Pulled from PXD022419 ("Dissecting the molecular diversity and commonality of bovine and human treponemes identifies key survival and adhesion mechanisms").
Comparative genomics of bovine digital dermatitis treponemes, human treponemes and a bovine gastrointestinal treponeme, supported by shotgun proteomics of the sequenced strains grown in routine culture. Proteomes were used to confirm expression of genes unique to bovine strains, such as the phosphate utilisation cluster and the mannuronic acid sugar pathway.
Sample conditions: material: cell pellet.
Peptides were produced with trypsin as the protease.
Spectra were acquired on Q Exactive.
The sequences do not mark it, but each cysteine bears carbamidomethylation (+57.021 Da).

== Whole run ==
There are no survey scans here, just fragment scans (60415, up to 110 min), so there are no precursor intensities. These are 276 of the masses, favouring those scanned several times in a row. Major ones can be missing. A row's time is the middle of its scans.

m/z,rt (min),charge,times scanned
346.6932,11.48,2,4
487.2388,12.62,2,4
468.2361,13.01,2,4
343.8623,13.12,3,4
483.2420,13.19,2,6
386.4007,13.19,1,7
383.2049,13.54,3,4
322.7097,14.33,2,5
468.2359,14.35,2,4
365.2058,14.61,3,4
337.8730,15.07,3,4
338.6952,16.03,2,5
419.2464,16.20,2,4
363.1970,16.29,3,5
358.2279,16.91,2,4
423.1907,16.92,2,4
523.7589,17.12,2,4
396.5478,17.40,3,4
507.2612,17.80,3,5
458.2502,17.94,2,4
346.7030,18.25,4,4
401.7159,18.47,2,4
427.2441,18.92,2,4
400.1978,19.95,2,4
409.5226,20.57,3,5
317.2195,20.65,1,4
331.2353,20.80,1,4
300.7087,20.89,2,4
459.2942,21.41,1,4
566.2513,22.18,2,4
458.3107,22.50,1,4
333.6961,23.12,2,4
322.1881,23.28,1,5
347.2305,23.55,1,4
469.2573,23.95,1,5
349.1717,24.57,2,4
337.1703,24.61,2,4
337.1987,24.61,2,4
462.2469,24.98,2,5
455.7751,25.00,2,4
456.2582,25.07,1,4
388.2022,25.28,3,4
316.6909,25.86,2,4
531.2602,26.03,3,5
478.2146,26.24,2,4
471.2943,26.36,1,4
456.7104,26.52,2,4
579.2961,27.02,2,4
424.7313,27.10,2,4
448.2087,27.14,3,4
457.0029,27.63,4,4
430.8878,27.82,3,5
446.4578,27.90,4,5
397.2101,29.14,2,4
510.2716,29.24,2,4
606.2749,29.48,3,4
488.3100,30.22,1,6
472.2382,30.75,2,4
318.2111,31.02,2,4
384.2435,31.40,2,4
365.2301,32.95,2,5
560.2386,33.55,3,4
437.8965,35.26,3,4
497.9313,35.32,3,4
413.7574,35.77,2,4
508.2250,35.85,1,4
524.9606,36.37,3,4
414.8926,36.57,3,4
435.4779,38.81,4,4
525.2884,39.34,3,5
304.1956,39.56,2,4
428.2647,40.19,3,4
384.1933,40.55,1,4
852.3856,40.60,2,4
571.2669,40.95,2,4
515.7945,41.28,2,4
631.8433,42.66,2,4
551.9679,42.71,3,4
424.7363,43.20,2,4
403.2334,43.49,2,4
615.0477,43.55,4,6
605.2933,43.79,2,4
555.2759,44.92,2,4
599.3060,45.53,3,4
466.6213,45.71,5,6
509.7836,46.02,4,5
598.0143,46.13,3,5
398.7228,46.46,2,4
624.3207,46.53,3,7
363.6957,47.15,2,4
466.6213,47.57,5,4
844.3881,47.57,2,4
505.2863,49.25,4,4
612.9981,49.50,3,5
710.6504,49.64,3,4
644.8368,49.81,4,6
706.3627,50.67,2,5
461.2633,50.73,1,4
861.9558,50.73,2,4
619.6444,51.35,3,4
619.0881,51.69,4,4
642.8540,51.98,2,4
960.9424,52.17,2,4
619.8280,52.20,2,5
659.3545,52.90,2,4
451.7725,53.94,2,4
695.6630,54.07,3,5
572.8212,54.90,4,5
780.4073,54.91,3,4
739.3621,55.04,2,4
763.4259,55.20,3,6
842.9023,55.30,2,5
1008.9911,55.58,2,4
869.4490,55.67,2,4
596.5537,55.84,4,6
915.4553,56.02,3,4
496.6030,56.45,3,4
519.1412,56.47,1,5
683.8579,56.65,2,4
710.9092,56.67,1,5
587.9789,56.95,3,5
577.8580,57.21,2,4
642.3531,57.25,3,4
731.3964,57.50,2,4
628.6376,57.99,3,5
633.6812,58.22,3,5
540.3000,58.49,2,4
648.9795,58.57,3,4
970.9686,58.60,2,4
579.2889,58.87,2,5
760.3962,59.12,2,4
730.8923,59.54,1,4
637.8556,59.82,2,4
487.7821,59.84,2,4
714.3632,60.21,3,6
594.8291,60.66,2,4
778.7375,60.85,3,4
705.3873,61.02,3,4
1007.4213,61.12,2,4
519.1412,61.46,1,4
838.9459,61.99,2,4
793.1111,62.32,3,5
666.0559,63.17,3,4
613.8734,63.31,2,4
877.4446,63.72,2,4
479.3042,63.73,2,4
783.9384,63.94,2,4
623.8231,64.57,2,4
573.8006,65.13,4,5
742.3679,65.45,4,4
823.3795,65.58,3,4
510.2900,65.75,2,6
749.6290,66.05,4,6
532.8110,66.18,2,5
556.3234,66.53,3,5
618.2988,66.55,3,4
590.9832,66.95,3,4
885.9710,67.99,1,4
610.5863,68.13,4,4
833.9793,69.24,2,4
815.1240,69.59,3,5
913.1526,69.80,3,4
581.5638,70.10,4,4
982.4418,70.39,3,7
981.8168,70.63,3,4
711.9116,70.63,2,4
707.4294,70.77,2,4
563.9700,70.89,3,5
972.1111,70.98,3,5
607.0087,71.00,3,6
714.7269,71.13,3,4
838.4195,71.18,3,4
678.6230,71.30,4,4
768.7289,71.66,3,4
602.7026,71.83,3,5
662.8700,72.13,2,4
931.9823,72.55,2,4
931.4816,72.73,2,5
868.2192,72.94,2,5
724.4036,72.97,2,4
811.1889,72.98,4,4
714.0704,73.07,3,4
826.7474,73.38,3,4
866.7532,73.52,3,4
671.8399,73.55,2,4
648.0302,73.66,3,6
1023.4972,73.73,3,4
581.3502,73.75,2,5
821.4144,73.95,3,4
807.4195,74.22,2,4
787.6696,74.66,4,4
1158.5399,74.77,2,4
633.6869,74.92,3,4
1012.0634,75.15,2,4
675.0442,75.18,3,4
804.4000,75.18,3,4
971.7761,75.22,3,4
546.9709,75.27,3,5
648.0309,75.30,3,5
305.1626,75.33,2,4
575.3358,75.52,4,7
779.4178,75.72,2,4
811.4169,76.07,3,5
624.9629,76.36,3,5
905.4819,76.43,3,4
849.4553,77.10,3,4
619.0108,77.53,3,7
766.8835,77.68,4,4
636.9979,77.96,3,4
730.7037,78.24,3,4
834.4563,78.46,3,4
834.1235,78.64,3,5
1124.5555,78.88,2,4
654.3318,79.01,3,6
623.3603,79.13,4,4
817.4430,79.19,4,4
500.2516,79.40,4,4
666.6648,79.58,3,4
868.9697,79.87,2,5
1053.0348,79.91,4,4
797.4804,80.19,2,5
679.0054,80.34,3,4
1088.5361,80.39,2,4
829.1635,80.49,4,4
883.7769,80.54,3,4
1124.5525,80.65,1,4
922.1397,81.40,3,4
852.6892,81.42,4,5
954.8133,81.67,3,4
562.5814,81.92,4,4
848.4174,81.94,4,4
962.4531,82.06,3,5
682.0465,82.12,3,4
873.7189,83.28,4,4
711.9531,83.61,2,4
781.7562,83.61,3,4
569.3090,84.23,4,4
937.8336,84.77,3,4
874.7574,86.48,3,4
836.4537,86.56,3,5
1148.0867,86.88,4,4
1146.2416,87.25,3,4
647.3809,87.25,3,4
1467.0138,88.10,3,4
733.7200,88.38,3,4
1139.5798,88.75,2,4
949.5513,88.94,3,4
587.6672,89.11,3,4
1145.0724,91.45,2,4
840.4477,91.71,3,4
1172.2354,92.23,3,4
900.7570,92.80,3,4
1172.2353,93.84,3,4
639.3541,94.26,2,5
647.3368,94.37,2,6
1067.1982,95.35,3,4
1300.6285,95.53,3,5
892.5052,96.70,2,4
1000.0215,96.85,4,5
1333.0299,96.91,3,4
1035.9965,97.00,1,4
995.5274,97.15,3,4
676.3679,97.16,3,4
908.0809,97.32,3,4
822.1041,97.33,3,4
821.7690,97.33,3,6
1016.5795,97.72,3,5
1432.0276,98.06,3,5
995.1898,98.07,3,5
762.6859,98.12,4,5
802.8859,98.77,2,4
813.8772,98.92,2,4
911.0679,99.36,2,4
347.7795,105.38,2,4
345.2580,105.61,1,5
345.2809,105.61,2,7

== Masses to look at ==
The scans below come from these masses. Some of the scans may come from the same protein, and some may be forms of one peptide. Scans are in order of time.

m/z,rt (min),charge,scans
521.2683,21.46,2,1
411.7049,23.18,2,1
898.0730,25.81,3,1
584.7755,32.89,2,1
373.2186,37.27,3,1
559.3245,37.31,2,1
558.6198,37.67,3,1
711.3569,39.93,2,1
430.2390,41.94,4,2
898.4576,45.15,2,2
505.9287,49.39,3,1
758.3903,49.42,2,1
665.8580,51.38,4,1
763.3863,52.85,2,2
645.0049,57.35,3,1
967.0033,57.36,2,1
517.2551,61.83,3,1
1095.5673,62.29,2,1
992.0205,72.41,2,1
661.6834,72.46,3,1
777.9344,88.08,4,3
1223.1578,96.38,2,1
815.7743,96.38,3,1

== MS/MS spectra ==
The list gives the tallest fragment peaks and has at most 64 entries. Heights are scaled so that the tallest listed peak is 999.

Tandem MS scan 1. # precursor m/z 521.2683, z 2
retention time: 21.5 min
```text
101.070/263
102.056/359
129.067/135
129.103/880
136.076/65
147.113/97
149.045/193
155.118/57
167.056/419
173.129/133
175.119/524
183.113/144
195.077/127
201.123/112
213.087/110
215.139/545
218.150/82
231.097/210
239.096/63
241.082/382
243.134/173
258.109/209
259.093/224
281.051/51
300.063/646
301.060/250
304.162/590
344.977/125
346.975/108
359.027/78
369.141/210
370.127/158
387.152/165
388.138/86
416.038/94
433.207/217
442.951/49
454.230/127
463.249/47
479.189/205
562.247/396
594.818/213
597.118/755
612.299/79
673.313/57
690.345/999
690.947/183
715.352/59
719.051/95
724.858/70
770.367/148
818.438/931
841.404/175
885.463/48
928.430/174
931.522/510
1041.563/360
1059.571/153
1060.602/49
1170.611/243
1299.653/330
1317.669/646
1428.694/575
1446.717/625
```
Sequence: LSAGTSAGYSK [fairly confident, 90%]
Protein: Uncharacterized protein (TPHV1_370014, A0A0B7GUZ9, Treponema phagedenis)
Interpreted peaks:
y(1)-H2O 129.103
imm. Y 136.076
y(1) 147.113
a(2) 173.129
b(2)-H2O 183.113
b(2) 201.123
y(4) 454.230
y(6) 612.299
y(8) 770.367
y(9) 841.404
y(10) 928.430
Likely interfering peptide: IEEEQLKKEEER, 3+, precursor 520.60. Ions: y(1) 175.119, b(2) 243.134, y(2) 304.162, y(3) 433.207, y(4) 562.247, y(5) 690.345, y(6) 818.438, y(7) 931.522, y(10) 1317.669

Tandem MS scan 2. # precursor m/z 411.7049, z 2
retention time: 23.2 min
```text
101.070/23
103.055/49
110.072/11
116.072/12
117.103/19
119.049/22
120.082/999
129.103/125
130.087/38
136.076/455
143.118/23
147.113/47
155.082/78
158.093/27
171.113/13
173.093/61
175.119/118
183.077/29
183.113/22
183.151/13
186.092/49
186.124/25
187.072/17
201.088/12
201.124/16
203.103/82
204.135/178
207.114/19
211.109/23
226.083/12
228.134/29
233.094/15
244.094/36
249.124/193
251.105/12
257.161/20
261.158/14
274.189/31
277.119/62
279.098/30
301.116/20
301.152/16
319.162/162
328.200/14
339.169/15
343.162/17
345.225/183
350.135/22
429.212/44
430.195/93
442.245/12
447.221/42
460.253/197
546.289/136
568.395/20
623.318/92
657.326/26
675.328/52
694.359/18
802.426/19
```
Sequence: FEVQDGK [confident, 99%]
Protein: Uncharacterized protein (TPHV1_370014, A0A0B7GUZ9, Treponema phagedenis)
Interpreted peaks:
imm. Q 101.070
imm. F 120.082
y(1)-H2O 129.103
y(1)-NH3 130.087
y(1) 147.113
y(2)-H2O 186.124
y(2) 204.135
int(VQ) 228.134
int(QD) 244.094
a(2) 249.124
b(2) 277.119
int(QDG) 301.116
y(3)-H2O 301.152
y(3) 319.162
int(VQD) 343.162
y(4)-H2O 429.212
y(4)-NH3 430.195
y(4) 447.221
y(5) 546.289
y(6)-H2O 657.326
y(6) 675.328

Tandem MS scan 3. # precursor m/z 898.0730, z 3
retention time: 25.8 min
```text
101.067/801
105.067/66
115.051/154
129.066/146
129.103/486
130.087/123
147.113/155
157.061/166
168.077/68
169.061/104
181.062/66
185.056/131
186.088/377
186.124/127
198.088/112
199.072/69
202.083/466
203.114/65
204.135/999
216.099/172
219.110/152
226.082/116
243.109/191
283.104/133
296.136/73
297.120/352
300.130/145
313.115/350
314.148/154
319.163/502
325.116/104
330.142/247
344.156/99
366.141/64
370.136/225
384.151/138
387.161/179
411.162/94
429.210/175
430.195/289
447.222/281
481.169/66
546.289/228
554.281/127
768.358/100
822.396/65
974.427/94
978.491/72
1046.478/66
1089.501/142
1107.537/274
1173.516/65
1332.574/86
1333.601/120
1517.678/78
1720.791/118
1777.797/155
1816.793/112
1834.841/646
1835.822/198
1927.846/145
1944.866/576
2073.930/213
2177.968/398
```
Against scan 2, the neutral mass is about 1869.80 Da heavier. The peaks in common include that scan's y(1), y(2), y(3), y(4) and y(5).
Sequence: SNQGQSQQGGGQGQQDERFEVQDGK [confident, 99%]
Protein: Uncharacterized protein (TPHV1_370014, A0A0B7GUZ9, Treponema phagedenis)
Interpreted peaks:
int(GG) 115.051
y(1)-H2O 129.103
y(1)-NH3 130.087
y(1) 147.113
b(2)-NH3 185.056
int(QG) 186.088
y(2)-H2O 186.124
int(QS-H2O) 198.088
b(2) 202.083
y(2) 204.135
int(QS) 216.099
int(NQ) 243.109
int(NQG) 300.130
b(3)-NH3 313.115
int(QGQ) 314.148
y(3) 319.163
b(3) 330.142
int(QSQ) 344.156
b(4)-NH3 370.136
b(4) 387.161
y(4)-H2O 429.210
y(4)-NH3 430.195
y(4) 447.222
y(5) 546.289
y(9)++ 554.281
y(13)++ 768.358
y(7) 822.396
y(8) 978.491
y(20)++ 1089.501
y(9) 1107.537
y(22)-NH3++ 1173.516
y(11)-NH3 1333.601
y(13)-H2O 1517.678
y(15) 1720.791
y(16) 1777.797
y(17)-H2O 1816.793
y(17) 1834.841
y(18)-H2O 1944.866
y(19)-NH3 2073.930
y(20) 2177.968

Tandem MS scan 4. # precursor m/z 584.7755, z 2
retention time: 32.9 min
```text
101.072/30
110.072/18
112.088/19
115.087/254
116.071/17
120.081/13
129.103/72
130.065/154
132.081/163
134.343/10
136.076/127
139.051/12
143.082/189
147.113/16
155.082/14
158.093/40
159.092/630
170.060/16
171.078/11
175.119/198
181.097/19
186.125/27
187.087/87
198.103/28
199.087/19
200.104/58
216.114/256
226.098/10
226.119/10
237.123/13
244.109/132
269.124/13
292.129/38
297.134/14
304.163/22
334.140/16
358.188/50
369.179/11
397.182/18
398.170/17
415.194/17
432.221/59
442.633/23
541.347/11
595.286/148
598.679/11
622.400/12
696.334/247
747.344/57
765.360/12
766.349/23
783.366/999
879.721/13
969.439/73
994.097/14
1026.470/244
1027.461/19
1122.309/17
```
Sequence: AAGWSTYQER [confident, 99%]
Protein: Uncharacterized protein (TPHV1_370014, A0A0B7GUZ9, Treponema phagedenis)
Interpreted peaks:
imm. Q 101.072
imm. R-NH3 112.088
a(2) 115.087
imm. Y 136.076
b(2) 143.082
y(1)-NH3 158.093
imm. W 159.092
y(1) 175.119
b(3) 200.104
int(GW-CO) 216.114
int(GW) 244.109
int(YQ) 292.129
y(2) 304.163
y(3)-NH3 415.194
y(3) 432.221
y(4) 595.286
y(5) 696.334
y(6)-H2O 765.360
y(6) 783.366
y(7) 969.439
y(8) 1026.470

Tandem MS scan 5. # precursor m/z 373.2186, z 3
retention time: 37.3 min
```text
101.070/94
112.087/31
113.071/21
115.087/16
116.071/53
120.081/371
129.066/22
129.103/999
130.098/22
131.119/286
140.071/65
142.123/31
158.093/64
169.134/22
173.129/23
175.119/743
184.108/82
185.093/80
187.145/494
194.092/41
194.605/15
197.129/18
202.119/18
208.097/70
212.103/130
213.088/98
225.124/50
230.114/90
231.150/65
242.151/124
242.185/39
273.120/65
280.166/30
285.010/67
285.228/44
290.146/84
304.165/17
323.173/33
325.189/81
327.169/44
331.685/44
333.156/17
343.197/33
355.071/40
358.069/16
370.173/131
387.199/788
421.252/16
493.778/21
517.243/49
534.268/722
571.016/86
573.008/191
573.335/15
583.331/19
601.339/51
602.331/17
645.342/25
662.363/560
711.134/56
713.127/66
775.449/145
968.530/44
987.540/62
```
Sequence: LQTIKFPDR [confident, 99%]
Protein: Uncharacterized protein (TPHV1_370014, A0A0B7GUZ9, Treponema phagedenis)
Interpreted peaks:
imm. Q 101.070
imm. R-NH3 112.087
imm. F 120.081
y(1)-NH3 158.093
y(1) 175.119
int(PD-CO) 185.093
int(QT-CO) 202.119
int(QT-H2O) 212.103
int(PD) 213.088
b(2)-NH3 225.124
int(QT) 230.114
b(2) 242.151
int(IK) 242.185
y(2)-NH3 273.120
y(2) 290.146
y(5)-NH3++ 323.173
b(3)-H2O 325.189
y(5)++ 331.685
b(3) 343.197
y(3)-NH3 370.173
y(3) 387.199
y(8)-H2O++ 493.778
y(4)-NH3 517.243
y(4) 534.268
y(5)-NH3 645.342
y(5) 662.363
y(6) 775.449

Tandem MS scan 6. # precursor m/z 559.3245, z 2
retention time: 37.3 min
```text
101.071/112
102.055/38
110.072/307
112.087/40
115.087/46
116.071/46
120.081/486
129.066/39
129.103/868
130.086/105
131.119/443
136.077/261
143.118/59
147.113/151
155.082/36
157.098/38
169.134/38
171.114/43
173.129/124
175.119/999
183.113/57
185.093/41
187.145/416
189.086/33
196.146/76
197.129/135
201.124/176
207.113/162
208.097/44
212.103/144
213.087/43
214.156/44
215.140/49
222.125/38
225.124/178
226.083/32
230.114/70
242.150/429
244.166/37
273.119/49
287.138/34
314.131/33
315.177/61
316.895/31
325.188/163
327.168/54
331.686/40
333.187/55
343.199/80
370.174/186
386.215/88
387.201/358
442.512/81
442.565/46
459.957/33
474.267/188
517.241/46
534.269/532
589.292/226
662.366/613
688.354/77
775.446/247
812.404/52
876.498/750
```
The same neutral mass as scan 5, at another charge and at about the same time. Shared peaks include scan 5's b(2), b(3), y(1), y(3), y(4), y(5), y(5)++ and y(6).
Sequence: LQTIKFPDR [confident, 99%]
Protein: Uncharacterized protein (TPHV1_370014, A0A0B7GUZ9, Treponema phagedenis)
Interpreted peaks:
imm. Q 101.071
imm. R-NH3 112.087
imm. F 120.081
y(1) 175.119
int(PD-CO) 185.093
int(TI-CO) 187.145
int(TI-H2O) 197.129
int(QT-H2O) 212.103
int(PD) 213.087
a(2) 214.156
int(TI) 215.140
b(2)-NH3 225.124
int(QT) 230.114
b(2) 242.150
y(2)-NH3 273.119
b(3)-H2O 325.188
y(5)++ 331.686
b(3) 343.199
y(3)-NH3 370.174
y(3) 387.201
y(4)-NH3 517.241
y(4) 534.269
y(5) 662.366
y(6) 775.446
y(7) 876.498

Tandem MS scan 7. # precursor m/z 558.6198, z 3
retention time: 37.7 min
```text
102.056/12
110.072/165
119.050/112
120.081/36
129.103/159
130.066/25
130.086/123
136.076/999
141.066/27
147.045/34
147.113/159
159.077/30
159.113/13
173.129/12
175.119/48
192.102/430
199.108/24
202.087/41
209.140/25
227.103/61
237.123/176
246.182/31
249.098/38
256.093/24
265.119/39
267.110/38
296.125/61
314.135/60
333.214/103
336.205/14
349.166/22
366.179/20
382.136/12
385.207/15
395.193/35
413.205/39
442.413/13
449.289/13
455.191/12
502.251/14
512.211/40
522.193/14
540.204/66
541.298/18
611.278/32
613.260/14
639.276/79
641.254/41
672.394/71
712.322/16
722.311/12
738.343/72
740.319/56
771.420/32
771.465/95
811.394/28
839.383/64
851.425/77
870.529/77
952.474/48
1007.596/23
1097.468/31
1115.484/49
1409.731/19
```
Sequence: YTGTDEHVVIPESVK [confident, 99%]
Protein: Uncharacterized protein (TPHV1_370014, A0A0B7GUZ9, Treponema phagedenis)
Interpreted peaks:
imm. E 102.056
imm. H 110.072
y(1)-H2O 129.103
y(1)-NH3 130.086
imm. Y 136.076
int(TG-H2O) 141.066
y(1) 147.113
int(TG) 159.077
int(PE-CO) 199.108
int(PE) 227.103
a(2) 237.123
y(2) 246.182
int(EH-H2O) 249.098
b(2) 265.119
int(EH) 267.110
int(PES-H2O) 296.125
int(PES) 314.135
y(3) 333.214
int(HVV) 336.205
int(EHV) 366.179
int(DEH) 382.136
int(PESV) 413.205
int(HVVI) 449.289
y(5)-H2O 541.298
y(6) 672.394
y(7) 771.465
y(8) 870.529
y(9) 1007.596
y(13) 1409.731

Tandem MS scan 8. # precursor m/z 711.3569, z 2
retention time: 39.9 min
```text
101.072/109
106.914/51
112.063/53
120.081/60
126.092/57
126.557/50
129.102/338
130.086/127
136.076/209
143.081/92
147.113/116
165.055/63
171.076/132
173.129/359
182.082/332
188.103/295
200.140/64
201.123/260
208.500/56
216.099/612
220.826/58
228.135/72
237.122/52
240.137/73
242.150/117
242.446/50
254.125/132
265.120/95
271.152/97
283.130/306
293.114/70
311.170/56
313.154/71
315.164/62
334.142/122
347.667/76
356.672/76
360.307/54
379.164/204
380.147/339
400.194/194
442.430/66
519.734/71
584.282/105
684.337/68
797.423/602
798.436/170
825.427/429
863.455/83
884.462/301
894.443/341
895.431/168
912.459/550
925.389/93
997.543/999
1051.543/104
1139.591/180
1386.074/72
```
Sequence: NREPSQISINTY [confident, 99%]
Protein: Uncharacterized protein (TPHV1_370014, A0A0B7GUZ9, Treponema phagedenis)
Interpreted peaks:
imm. Q 101.072
imm. Y 136.076
y(1) 182.082
b(2)-NH3 254.125
y(2)-H2O 265.120
b(2) 271.152
y(2) 283.130
int(PSQ) 313.154
b(6)-H2O++ 347.667
b(6)++ 356.672
y(3)-H2O 379.164
y(3)-NH3 380.147
b(3) 400.194
b(5) 584.282
b(7) 825.427
a(8) 884.462
b(8)-H2O 894.443
b(8)-NH3 895.431
b(8) 912.459
b(10) 1139.591

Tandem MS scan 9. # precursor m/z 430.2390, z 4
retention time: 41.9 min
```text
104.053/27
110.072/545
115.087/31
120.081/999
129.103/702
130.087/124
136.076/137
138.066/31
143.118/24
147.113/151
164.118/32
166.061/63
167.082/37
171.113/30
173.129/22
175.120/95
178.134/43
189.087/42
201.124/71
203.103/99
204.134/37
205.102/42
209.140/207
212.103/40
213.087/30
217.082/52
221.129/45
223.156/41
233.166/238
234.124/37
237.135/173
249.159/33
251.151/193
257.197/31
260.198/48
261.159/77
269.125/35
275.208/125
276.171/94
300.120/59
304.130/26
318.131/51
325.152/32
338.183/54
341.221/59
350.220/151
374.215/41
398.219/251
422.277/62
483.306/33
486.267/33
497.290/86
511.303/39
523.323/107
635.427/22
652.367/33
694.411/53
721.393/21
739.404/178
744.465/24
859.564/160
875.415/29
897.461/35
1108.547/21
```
Sequence: LFIHVPNGTSETFKK [confident, 99%]
Protein: Uncharacterized protein (TPHV1_370014, A0A0B7GUZ9, Treponema phagedenis)
Interpreted peaks:
imm. H 110.072
imm. F 120.081
y(1)-H2O 129.103
y(1)-NH3 130.087
y(1) 147.113
int(TS) 189.087
int(HV-CO) 209.140
int(PN) 212.103
int(SE) 217.082
int(IH-CO) 223.156
a(2) 233.166
int(HV) 237.135
int(IH) 251.151
y(2)-H2O 257.197
b(2) 261.159
int(PNG) 269.125
y(2) 275.208
int(FK) 276.171
int(TSE-H2O) 300.120
int(TSE) 318.131
int(IHV) 350.220
int(FIH) 398.219
y(3) 422.277
a(4) 483.306
int(FIHV) 497.290
b(4) 511.303
y(4) 523.323
y(5) 652.367
y(6)-H2O 721.393
y(6) 739.404
y(8) 897.461
y(10) 1108.547

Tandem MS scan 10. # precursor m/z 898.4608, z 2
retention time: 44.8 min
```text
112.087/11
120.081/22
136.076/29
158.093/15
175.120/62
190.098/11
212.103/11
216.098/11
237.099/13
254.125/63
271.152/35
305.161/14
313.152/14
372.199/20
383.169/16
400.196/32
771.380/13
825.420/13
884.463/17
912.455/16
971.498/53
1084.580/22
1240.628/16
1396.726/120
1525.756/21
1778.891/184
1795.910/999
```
Against scan 8, this peptide measures about 374.21 Da heavier. Shared peaks include scan 8's b(2), b(3), b(7) and b(8).
Sequence: NREPSQISINTYAFR [confident, 99%]
Protein: Uncharacterized protein (TPHV1_370014, A0A0B7GUZ9, Treponema phagedenis)
Interpreted peaks:
imm. R-NH3 112.087
imm. F 120.081
imm. Y 136.076
y(1)-NH3 158.093
y(1) 175.120
b(2)-NH3 254.125
b(2) 271.152
y(2)-NH3 305.161
int(PSQ) 313.152
a(3) 372.199
b(3)-NH3 383.169
b(3) 400.196
y(6) 771.380
b(7) 825.420
y(7) 884.463
b(8) 912.455
y(8) 971.498
y(9) 1084.580
b(11) 1240.628
y(12) 1396.726
y(13) 1525.756
p 1795.910

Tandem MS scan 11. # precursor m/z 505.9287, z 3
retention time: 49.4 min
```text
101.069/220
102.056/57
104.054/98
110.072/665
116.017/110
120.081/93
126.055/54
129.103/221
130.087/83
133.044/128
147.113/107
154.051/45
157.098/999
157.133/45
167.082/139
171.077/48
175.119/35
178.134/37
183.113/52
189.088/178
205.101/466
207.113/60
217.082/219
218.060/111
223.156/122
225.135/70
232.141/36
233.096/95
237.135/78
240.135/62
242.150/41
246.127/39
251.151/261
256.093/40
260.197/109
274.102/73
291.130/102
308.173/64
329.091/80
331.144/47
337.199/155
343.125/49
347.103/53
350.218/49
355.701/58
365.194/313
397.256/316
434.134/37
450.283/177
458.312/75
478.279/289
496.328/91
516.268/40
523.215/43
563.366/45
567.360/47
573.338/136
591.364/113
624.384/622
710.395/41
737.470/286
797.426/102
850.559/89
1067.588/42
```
Sequence: TMSEGCLLGAVHLK [confident, 99%]
Protein: Uncharacterized protein (TPHV1_370014, A0A0B7GUZ9, Treponema phagedenis)
Interpreted peaks:
imm. E 102.056
imm. M 104.054
imm. H 110.072
y(1)-H2O 129.103
y(1)-NH3 130.087
imm. C(cam) 133.044
y(1) 147.113
a(2) 205.101
b(2) 233.096
int(LGA) 242.150
int(SEG-H2O) 256.093
y(2) 260.197
int(SEG) 274.102
int(AVH) 308.173
int(EGC-H2O) 329.091
int(GCL) 331.144
int(EGC) 347.103
int(VHL) 350.218
int(GAVH) 365.194
y(3) 397.256
int(SEGC) 434.134
y(4) 496.328
y(5) 567.360
y(6) 624.384
y(7) 737.470
y(8) 850.559
Likely interfering peptide: QMQVSFSHDLLGR, 3+, precursor 506.59. Ions: y(1) 175.119, y(2) 232.141, y(4) 458.312, y(5) 573.338, y(6) 710.395, y(7) 797.426

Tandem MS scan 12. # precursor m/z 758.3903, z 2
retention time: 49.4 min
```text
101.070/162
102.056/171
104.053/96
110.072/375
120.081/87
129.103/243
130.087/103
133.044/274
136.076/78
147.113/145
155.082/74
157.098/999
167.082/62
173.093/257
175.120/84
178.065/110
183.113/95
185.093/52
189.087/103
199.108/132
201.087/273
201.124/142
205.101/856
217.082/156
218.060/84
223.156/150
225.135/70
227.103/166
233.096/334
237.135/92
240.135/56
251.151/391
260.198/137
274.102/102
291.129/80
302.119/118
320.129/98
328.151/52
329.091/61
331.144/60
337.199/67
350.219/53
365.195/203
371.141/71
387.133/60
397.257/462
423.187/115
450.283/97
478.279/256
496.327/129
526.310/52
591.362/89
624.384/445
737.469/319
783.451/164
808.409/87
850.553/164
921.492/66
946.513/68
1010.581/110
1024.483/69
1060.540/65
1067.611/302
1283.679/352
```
The same neutral mass as scan 11, in a different charge state and at about the same time. The peaks in common include scan 11's b(2), y(1), y(2), y(3), y(4), y(6), y(7) and y(8).
Sequence: TMSEGCLLGAVHLK [confident, 99%]
Protein: Uncharacterized protein (TPHV1_370014, A0A0B7GUZ9, Treponema phagedenis)
Interpreted peaks:
imm. E 102.056
imm. M 104.053
imm. H 110.072
y(1)-H2O 129.103
y(1)-NH3 130.087
imm. C(cam) 133.044
y(1) 147.113
int(SE-CO) 189.087
a(2) 205.101
int(SE) 217.082
int(GC) 218.060
int(HL-CO) 223.156
b(2) 233.096
int(VH) 237.135
int(HL) 251.151
y(2) 260.198
int(SEG) 274.102
b(3)-H2O 302.119
b(3) 320.129
int(GCL) 331.144
int(VHL) 350.219
int(GAVH) 365.195
y(3) 397.257
y(4) 496.327
y(6) 624.384
y(7) 737.469
y(8) 850.553
y(9) 1010.581
y(10) 1067.611
y(12) 1283.679

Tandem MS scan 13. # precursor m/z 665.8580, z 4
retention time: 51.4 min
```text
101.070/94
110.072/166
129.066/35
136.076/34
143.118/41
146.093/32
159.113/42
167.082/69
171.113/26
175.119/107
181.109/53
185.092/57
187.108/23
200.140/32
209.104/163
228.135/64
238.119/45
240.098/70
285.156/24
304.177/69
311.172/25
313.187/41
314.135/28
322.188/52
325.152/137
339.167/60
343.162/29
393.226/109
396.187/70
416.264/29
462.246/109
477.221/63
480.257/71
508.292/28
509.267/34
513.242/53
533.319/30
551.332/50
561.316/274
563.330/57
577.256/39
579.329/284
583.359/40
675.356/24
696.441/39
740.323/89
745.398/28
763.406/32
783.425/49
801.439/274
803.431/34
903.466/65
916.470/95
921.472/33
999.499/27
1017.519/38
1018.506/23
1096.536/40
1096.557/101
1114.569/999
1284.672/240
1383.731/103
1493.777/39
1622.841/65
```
Sequence: HALASVPSASVQQVGLPTDHTFQIR picked at isotope +1 [fairly confident, 90%]
Protein: Protein-export membrane protein SecF (secF, A0A0B7GZZ2, Treponema phagedenis)
Interpreted peaks:
imm. Q 101.070
imm. H 110.072
int(GL-CO) 143.118
int(SV-CO) 159.113
int(PS-H2O) 167.082
int(GL) 171.113
y(1) 175.119
a(2) 181.109
int(PS) 185.092
int(SV) 187.108
int(VQ-CO) 200.140
b(2) 209.104
int(VQ) 228.135
int(QVG) 285.156
b(3)-H2O 304.177
int(PTD) 314.135
b(3) 322.188
int(PSAS) 343.162
b(4) 393.226
y(3) 416.264
b(5)-H2O 462.246
b(5) 480.257
y(8)++ 509.267
a(6) 551.332
b(6)-H2O 561.316
y(4) 563.330
b(6) 579.329
b(8)-H2O 745.398
b(8) 763.406
y(6)-H2O 783.425
y(6) 801.439
b(10)-H2O 903.466
y(7) 916.470
b(10) 921.472
y(8)-H2O 999.499
y(8) 1017.519
y(9)-H2O 1096.557
y(9) 1114.569
y(11) 1284.672
y(12) 1383.731
y(13)-H2O 1493.777
y(14)-NH3 1622.841

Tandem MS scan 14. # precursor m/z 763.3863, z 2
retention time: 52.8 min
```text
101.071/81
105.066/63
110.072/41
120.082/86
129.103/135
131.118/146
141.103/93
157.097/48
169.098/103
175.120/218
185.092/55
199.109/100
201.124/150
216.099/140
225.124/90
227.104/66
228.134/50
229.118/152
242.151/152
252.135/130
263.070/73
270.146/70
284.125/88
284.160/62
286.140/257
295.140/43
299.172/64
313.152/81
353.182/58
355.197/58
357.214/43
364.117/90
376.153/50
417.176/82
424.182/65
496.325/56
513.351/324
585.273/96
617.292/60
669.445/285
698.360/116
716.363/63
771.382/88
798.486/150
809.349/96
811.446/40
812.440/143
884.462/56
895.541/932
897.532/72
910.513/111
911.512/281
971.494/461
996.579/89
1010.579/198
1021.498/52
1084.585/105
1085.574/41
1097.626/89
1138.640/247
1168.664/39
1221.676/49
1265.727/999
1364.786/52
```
Against scan 10, this peptide measures about 270.15 Da lighter. Recurring here: that scan's y(1), y(6), y(7), y(8) and y(9).
Sequence: EPSQISINTYAFR [confident, 99%]
Protein: Uncharacterized protein (TPHV1_370014, A0A0B7GUZ9, Treponema phagedenis)
Interpreted peaks:
imm. Q 101.071
imm. F 120.082
y(1) 175.120
a(2) 199.109
b(2) 227.104
a(3) 286.140
b(4)-H2O 424.182
y(6) 771.382
y(7) 884.462
y(8) 971.494
y(9) 1084.585
Likely interfering peptide: LQGFTDM[Oxidation]IVPATTPEGVPIKR, 3+, precursor 762.75. Ions: b(2) 242.151, b(3) 299.172, y(4) 513.351, y(6) 669.445, y(7) 798.486, b(7) 809.349, y(8) 895.541, y(12) 1265.727

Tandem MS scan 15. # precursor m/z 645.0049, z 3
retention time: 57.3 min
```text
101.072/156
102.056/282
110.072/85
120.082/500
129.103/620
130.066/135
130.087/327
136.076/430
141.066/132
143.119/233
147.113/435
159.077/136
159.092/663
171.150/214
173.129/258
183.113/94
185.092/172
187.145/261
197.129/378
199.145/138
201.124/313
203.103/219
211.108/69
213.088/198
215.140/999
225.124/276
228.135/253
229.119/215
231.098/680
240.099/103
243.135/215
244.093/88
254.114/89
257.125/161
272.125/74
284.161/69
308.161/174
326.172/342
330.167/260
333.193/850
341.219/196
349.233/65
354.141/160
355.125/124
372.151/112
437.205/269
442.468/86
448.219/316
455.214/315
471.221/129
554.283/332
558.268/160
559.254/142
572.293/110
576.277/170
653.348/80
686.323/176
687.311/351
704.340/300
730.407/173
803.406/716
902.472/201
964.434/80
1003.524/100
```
Sequence: ELTEVVASTTVVQQDWK [confident, 99%]
Protein: Uncharacterized protein (TPHV1_370014, A0A0B7GUZ9, Treponema phagedenis)
Interpreted peaks:
imm. Q 101.072
a(1) 102.056
y(1)-H2O 129.103
y(1)-NH3 130.087
int(AS-H2O) 141.066
y(1) 147.113
int(AS) 159.077
imm. W 159.092
int(VV-CO) 171.150
int(TV-CO) 173.129
int(TV-H2O) 183.113
int(TT-H2O) 185.092
int(VV) 199.145
int(TV) 201.124
int(TT) 203.103
int(EV-H2O) 211.108
int(TE-H2O) 213.088
a(2) 215.140
b(2)-H2O 225.124
int(VQ) 228.135
int(EV) 229.119
int(TE) 231.098
b(2) 243.135
int(QD) 244.093
int(QQ) 257.125
b(3)-H2O 326.172
int(TEV) 330.167
y(2) 333.193
int(QQD) 372.151
y(3) 448.219
b(4)-H2O 455.214
int(VQQD) 471.221
b(5)-H2O 554.283
y(4)-H2O 558.268
y(4)-NH3 559.254
b(5) 572.293
y(4) 576.277
b(6)-H2O 653.348
y(5)-H2O 686.323
y(5)-NH3 687.311
y(5) 704.340
y(6) 803.406
y(7) 902.472
y(8) 1003.524

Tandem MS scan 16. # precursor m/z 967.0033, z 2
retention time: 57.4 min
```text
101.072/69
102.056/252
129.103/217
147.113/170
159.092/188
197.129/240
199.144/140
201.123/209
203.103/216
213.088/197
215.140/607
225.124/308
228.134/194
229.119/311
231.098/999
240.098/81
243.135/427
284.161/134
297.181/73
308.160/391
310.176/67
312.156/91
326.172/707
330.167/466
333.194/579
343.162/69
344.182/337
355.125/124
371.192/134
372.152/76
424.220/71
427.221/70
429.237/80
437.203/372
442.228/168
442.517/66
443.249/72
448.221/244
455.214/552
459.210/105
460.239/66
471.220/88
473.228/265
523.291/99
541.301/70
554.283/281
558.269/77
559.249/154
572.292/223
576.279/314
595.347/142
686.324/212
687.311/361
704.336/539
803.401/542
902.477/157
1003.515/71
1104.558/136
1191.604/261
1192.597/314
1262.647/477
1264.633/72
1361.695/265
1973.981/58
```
The same neutral mass as scan 15, in a different charge state and at about the same time. The peaks in common include scan 15's y(1), y(2), y(3), y(4), y(5), y(6), y(7) and y(8).
Sequence: ELTEVVASTTVVQQDWK [confident, 99%]
Protein: Uncharacterized protein (TPHV1_370014, A0A0B7GUZ9, Treponema phagedenis)
Interpreted peaks:
imm. Q 101.072
a(1) 102.056
y(1)-H2O 129.103
y(1) 147.113
imm. W 159.092
int(VV) 199.144
int(TV) 201.123
int(TT) 203.103
int(TE-H2O) 213.088
a(2) 215.140
b(2)-H2O 225.124
int(VQ) 228.134
int(EV) 229.119
int(TE) 231.098
b(2) 243.135
int(TEV-H2O) 312.156
b(3)-H2O 326.172
int(TEV) 330.167
y(2) 333.194
b(3) 344.182
int(QQD) 372.152
int(TEVV) 429.237
int(LTEV) 443.249
y(3) 448.221
b(4)-H2O 455.214
int(VQQD) 471.220
b(4) 473.228
b(5)-H2O 554.283
y(4)-H2O 558.269
y(4)-NH3 559.249
b(5) 572.292
y(4) 576.279
y(5)-H2O 686.324
y(5)-NH3 687.311
y(5) 704.336
y(6) 803.401
y(7) 902.477
y(8) 1003.515
y(9) 1104.558
y(10) 1191.604
y(10) isotope 1192.597
y(11) 1262.647
y(12) 1361.695

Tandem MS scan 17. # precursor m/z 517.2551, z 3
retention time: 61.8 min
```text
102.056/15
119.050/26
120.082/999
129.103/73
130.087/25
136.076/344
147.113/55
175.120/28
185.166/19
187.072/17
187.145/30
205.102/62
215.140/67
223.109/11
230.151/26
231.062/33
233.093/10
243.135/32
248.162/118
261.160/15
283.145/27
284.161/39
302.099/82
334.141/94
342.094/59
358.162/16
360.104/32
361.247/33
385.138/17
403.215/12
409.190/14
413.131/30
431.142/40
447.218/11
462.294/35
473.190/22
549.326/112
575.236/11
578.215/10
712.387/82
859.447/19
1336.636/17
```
Sequence: IEDDAFFYSTLTK [confident, 99%]
Protein: Uncharacterized protein (TPHV1_370014, A0A0B7GUZ9, Treponema phagedenis)
Interpreted peaks:
imm. E 102.056
imm. F 120.082
y(1)-H2O 129.103
y(1)-NH3 130.087
imm. Y 136.076
y(1) 147.113
int(DA) 187.072
a(2) 215.140
y(2)-H2O 230.151
int(DD) 231.062
b(2) 243.135
y(2) 248.162
int(DDA) 302.099
int(DAF) 334.141
int(EDD-H2O) 342.094
b(3) 358.162
int(EDD) 360.104
y(3) 361.247
int(EDDA) 431.142
y(4) 462.294
b(4) 473.190
y(5) 549.326
y(6) 712.387

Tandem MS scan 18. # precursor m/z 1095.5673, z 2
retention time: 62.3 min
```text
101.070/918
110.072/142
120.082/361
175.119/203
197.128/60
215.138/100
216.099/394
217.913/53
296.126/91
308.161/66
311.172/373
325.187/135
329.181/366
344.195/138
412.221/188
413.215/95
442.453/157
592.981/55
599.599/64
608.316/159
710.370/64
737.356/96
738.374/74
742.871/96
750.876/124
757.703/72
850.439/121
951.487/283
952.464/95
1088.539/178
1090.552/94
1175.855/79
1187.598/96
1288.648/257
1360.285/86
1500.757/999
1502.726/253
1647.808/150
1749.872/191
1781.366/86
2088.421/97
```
Sequence: LSQITFPDTVHTIETNAFR [confident, 99%]
Protein: Uncharacterized protein (TPHV1_370014, A0A0B7GUZ9, Treponema phagedenis)
Interpreted peaks:
imm. Q 101.070
imm. H 110.072
imm. F 120.082
y(1) 175.119
int(IT-H2O) 197.128
int(IT) 215.138
int(SQ) 216.099
b(3)-H2O 311.172
b(3) 329.181
y(5) 608.316
y(6) 737.356
y(13)++ 750.876
y(7) 850.439
y(8) 951.487
y(9) 1088.539
y(10) 1187.598
y(11) 1288.648
y(13) 1500.757
y(14) 1647.808

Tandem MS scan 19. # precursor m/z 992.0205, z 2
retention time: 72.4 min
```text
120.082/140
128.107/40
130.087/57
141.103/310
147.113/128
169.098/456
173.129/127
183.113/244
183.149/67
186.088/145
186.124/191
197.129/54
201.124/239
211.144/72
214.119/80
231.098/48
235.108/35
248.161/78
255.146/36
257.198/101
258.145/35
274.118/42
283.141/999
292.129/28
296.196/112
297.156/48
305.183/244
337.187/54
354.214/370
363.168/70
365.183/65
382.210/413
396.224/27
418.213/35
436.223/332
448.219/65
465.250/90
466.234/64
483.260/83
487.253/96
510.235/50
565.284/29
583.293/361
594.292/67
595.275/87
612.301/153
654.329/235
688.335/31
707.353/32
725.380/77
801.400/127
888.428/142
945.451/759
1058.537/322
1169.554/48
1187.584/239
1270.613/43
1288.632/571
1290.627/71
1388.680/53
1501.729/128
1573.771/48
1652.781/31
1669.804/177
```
Sequence: VTIPANVTEIGSFAFMGTK [confident, 99%]
Protein: Uncharacterized protein (TPHV1_370014, A0A0B7GUZ9, Treponema phagedenis)
Interpreted peaks:
imm. F 120.082
y(1)-NH3 130.087
int(PA-CO) 141.103
y(1) 147.113
int(PA) 169.098
a(2) 173.129
b(2)-H2O 183.113
int(IP-CO) 183.149
int(AN) 186.088
int(NV-CO) 186.124
b(2) 201.124
int(IP) 211.144
int(NV) 214.119
int(TE) 231.098
int(SF) 235.108
y(2) 248.161
int(IGS) 258.145
int(GSF-H2O) 274.118
int(PAN) 283.141
int(GSF) 292.129
b(3)-H2O 296.196
y(3) 305.183
int(GSFA) 363.168
int(PANV) 382.210
int(IPAN) 396.224
y(4)-H2O 418.213
y(4) 436.223
int(PANVT) 483.260
y(5)-H2O 565.284
y(5) 583.293
y(11)++ 594.292
int(PANVTE) 612.301
y(6) 654.329
y(7) 801.400
y(8) 888.428
y(9) 945.451
y(10) 1058.537
y(11)-H2O 1169.554
y(11) 1187.584
y(12)-H2O 1270.613
y(12) 1288.632
y(14) 1501.729

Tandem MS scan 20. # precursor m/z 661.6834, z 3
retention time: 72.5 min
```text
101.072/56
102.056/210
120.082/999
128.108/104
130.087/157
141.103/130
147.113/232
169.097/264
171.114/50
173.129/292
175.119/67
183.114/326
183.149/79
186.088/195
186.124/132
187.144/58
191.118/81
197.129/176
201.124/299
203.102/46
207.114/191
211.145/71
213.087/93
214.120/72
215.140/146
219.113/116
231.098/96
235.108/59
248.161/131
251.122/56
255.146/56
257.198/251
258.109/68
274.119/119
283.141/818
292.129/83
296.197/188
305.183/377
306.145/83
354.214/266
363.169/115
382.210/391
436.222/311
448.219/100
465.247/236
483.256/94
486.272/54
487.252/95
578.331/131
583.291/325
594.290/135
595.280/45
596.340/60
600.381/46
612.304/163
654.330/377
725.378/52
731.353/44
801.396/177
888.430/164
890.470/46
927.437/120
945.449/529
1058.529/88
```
Same neutral mass as scan 19, in a different charge state and at about the same time. Shared peaks include that scan's y(4), y(5), y(6), y(7), y(8), y(9), y(10) and y(11)++.
Sequence: VTIPANVTEIGSFAFMGTK [confident, 99%]
Protein: Uncharacterized protein (TPHV1_370014, A0A0B7GUZ9, Treponema phagedenis)
Interpreted peaks:
imm. E 102.056
imm. F 120.082
y(1)-NH3 130.087
int(PA-CO) 141.103
y(1) 147.113
int(PA) 169.097
int(IG) 171.114
a(2) 173.129
b(2)-H2O 183.114
int(IP-CO) 183.149
int(AN) 186.088
int(NV-CO) 186.124
int(TI-CO) 187.144
int(FA-CO) 191.118
int(TI-H2O) 197.129
b(2) 201.124
int(TE-CO) 203.102
int(SF-CO) 207.114
int(IP) 211.145
int(TE-H2O) 213.087
int(NV) 214.120
int(TI) 215.140
int(FA) 219.113
int(TE) 231.098
int(SF) 235.108
y(2) 248.161
int(GSF-H2O) 274.119
y(5)-H2O++ 283.141
int(GSF) 292.129
b(3)-H2O 296.197
y(3) 305.183
int(SFA) 306.145
int(GSFA) 363.169
int(PANV) 382.210
y(4) 436.222
int(PANVT) 483.256
b(6)-H2O 578.331
y(5) 583.291
y(11)++ 594.290
b(6) 596.340
y(6) 654.330
y(7) 801.396
y(8) 888.430
y(9)-H2O 927.437
y(9) 945.449
y(10) 1058.529

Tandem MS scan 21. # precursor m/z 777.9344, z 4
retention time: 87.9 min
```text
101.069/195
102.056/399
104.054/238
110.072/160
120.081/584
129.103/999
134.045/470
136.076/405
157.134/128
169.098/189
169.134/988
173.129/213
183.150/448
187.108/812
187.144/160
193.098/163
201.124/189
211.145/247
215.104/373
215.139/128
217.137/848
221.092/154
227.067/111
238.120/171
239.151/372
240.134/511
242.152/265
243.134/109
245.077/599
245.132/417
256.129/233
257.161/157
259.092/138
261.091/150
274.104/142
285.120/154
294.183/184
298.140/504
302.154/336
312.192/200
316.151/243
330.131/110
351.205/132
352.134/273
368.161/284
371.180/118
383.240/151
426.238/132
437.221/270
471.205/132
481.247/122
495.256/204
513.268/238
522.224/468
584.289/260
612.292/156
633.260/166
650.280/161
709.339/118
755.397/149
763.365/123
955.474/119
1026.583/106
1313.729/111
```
Sequence: DVTLPASIASISEGIIDLSSITDKVTVHVK [tentative, 60%]
Protein: Uncharacterized protein (TPHV1_370014, A0A0B7GUZ9, Treponema phagedenis), if the peptide is right
Interpreted peaks:
imm. E 102.056
imm. H 110.072
y(1)-H2O 129.103
a(2) 187.108
b(2) 215.104
b(3)-H2O 298.140
b(3) 316.151
y(3) 383.240
y(9) 1026.583
y(12) 1313.729
Likely interfering peptide: LMGYFPITNSLEEALQKMED, 3+, precursor 777.04. Ions: y(1) 134.045, b(2) 245.132, b(3) 302.154, y(4) 522.224, y(5) 650.280, b(6) 709.339, y(6) 763.365

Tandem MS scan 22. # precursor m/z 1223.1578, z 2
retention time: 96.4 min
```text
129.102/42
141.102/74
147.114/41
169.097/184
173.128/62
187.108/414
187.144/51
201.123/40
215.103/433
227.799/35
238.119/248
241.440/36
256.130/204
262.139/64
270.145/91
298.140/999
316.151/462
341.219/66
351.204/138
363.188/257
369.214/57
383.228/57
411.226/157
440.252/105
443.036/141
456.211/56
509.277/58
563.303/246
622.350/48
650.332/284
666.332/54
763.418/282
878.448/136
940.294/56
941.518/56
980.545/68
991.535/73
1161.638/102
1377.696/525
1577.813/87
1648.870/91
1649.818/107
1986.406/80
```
Sequence: DVTLPASIASISEGIIDLSSITDK [confident, 99%]
Protein: Uncharacterized protein (TPHV1_370014, A0A0B7GUZ9, Treponema phagedenis)
Interpreted peaks:
y(1)-H2O 129.102
int(PA-CO) 141.102
y(1) 147.114
int(PA) 169.097
int(VT-CO) 173.128
a(2) 187.108
int(VT) 201.123
b(2) 215.103
int(PAS-H2O) 238.119
int(PAS) 256.130
y(2) 262.139
b(3)-H2O 298.140
b(3) 316.151
y(3) 363.188
int(LPAS) 369.214
int(TLPA) 383.228
b(4)-H2O 411.226
int(PASIA) 440.252
y(5) 563.303
y(6) 650.332
y(7) 763.418
y(8) 878.448
y(9) 991.535
y(11) 1161.638
y(13) 1377.696
y(15) 1577.813
y(16) 1648.870

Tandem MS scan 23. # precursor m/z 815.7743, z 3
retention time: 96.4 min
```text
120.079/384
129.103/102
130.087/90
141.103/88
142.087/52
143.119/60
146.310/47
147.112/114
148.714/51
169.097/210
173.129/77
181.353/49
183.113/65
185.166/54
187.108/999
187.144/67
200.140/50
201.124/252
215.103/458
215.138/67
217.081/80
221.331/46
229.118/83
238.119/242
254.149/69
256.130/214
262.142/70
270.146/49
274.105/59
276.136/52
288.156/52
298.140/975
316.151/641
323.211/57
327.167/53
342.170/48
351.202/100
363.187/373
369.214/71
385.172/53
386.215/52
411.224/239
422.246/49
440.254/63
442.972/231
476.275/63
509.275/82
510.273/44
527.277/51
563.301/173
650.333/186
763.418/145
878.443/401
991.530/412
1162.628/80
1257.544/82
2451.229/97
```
The same neutral mass as scan 22, in a different charge state and at about the same time. Recurring here: scan 22's y(1), y(2), y(3), y(5), y(6), y(7), y(8) and y(9).
Sequence: DVTLPASIASISEGIIDLSSITDK [fairly confident, 90%]
Protein: Uncharacterized protein (TPHV1_370014, A0A0B7GUZ9, Treponema phagedenis)
Interpreted peaks:
y(1)-H2O 129.103
y(1)-NH3 130.087
int(PA-CO) 141.103
y(1) 147.112
int(PA) 169.097
int(VT-CO) 173.129
int(VT-H2O) 183.113
a(2) 187.108
int(TL-CO) 187.144
int(VT) 201.124
b(2) 215.103
int(TL) 215.138
int(SE) 217.081
int(ID) 229.118
int(PAS-H2O) 238.119
int(PAS) 256.130
y(2) 262.142
int(SEG) 274.105
a(3) 288.156
b(3)-H2O 298.140
b(3) 316.151
y(3) 363.187
int(LPAS) 369.214
b(4)-H2O 411.224
y(4) 476.275
y(5) 563.301
y(6) 650.333
y(7) 763.418
y(8) 878.443
y(9) 991.530

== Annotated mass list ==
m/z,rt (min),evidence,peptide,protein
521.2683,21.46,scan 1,LSAGTSAGYSK,Uncharacterized protein (A0A0B7GUZ9)
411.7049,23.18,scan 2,FEVQDGK,Uncharacterized protein (A0A0B7GUZ9)
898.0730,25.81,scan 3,SNQGQSQQGGGQGQQDERFEVQDGK,Uncharacterized protein (A0A0B7GUZ9)
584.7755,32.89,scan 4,AAGWSTYQER,Uncharacterized protein (A0A0B7GUZ9)
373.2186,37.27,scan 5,LQTIKFPDR,Uncharacterized protein (A0A0B7GUZ9)
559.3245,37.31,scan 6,LQTIKFPDR,Uncharacterized protein (A0A0B7GUZ9)
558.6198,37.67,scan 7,YTGTDEHVVIPESVK,Uncharacterized protein (A0A0B7GUZ9)
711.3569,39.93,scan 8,NREPSQISINTY,Uncharacterized protein (A0A0B7GUZ9)
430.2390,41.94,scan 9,LFIHVPNGTSETFKK,Uncharacterized protein (A0A0B7GUZ9)
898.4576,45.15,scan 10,NREPSQISINTYAFR,Uncharacterized protein (A0A0B7GUZ9)
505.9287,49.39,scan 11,TMSEGCLLGAVHLK,Uncharacterized protein (A0A0B7GUZ9)
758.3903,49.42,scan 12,TMSEGCLLGAVHLK,Uncharacterized protein (A0A0B7GUZ9)
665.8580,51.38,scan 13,HALASVPSASVQQVGLPTDHTFQIR picked at isotope +1,secF
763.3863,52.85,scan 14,EPSQISINTYAFR,Uncharacterized protein (A0A0B7GUZ9)
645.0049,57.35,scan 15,ELTEVVASTTVVQQDWK,Uncharacterized protein (A0A0B7GUZ9)
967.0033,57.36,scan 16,ELTEVVASTTVVQQDWK,Uncharacterized protein (A0A0B7GUZ9)
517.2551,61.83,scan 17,IEDDAFFYSTLTK,Uncharacterized protein (A0A0B7GUZ9)
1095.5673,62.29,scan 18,LSQITFPDTVHTIETNAFR,Uncharacterized protein (A0A0B7GUZ9)
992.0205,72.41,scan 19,VTIPANVTEIGSFAFMGTK,Uncharacterized protein (A0A0B7GUZ9)
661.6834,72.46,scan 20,VTIPANVTEIGSFAFMGTK,Uncharacterized protein (A0A0B7GUZ9)
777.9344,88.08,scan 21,DVTLPASIASISEGIIDLSSITDKVTVHVK (uncertain),"Uncharacterized protein (A0A0B7GUZ9), if the peptide is right"
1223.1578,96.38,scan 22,DVTLPASIASISEGIIDLSSITDK,Uncharacterized protein (A0A0B7GUZ9)
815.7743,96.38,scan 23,DVTLPASIASISEGIIDLSSITDK,Uncharacterized protein (A0A0B7GUZ9)

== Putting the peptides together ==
- Scans 1, 2, 3, 4, 5, 6, 7, 8, 9, 10, 11, 12, 14, 15, 16, 17, 18, 19, 20, 22 and 23: 16 peptides of Uncharacterized protein (TPHV1_370014, A0A0B7GUZ9, Treponema phagedenis). These scans cover residues 23-33, 45-69, 73-87, 112-143, 192-210, 236-252, 272-280, 283-320, 327-341 and 351-375 of its 381 residues. Scan 21 may belong here too.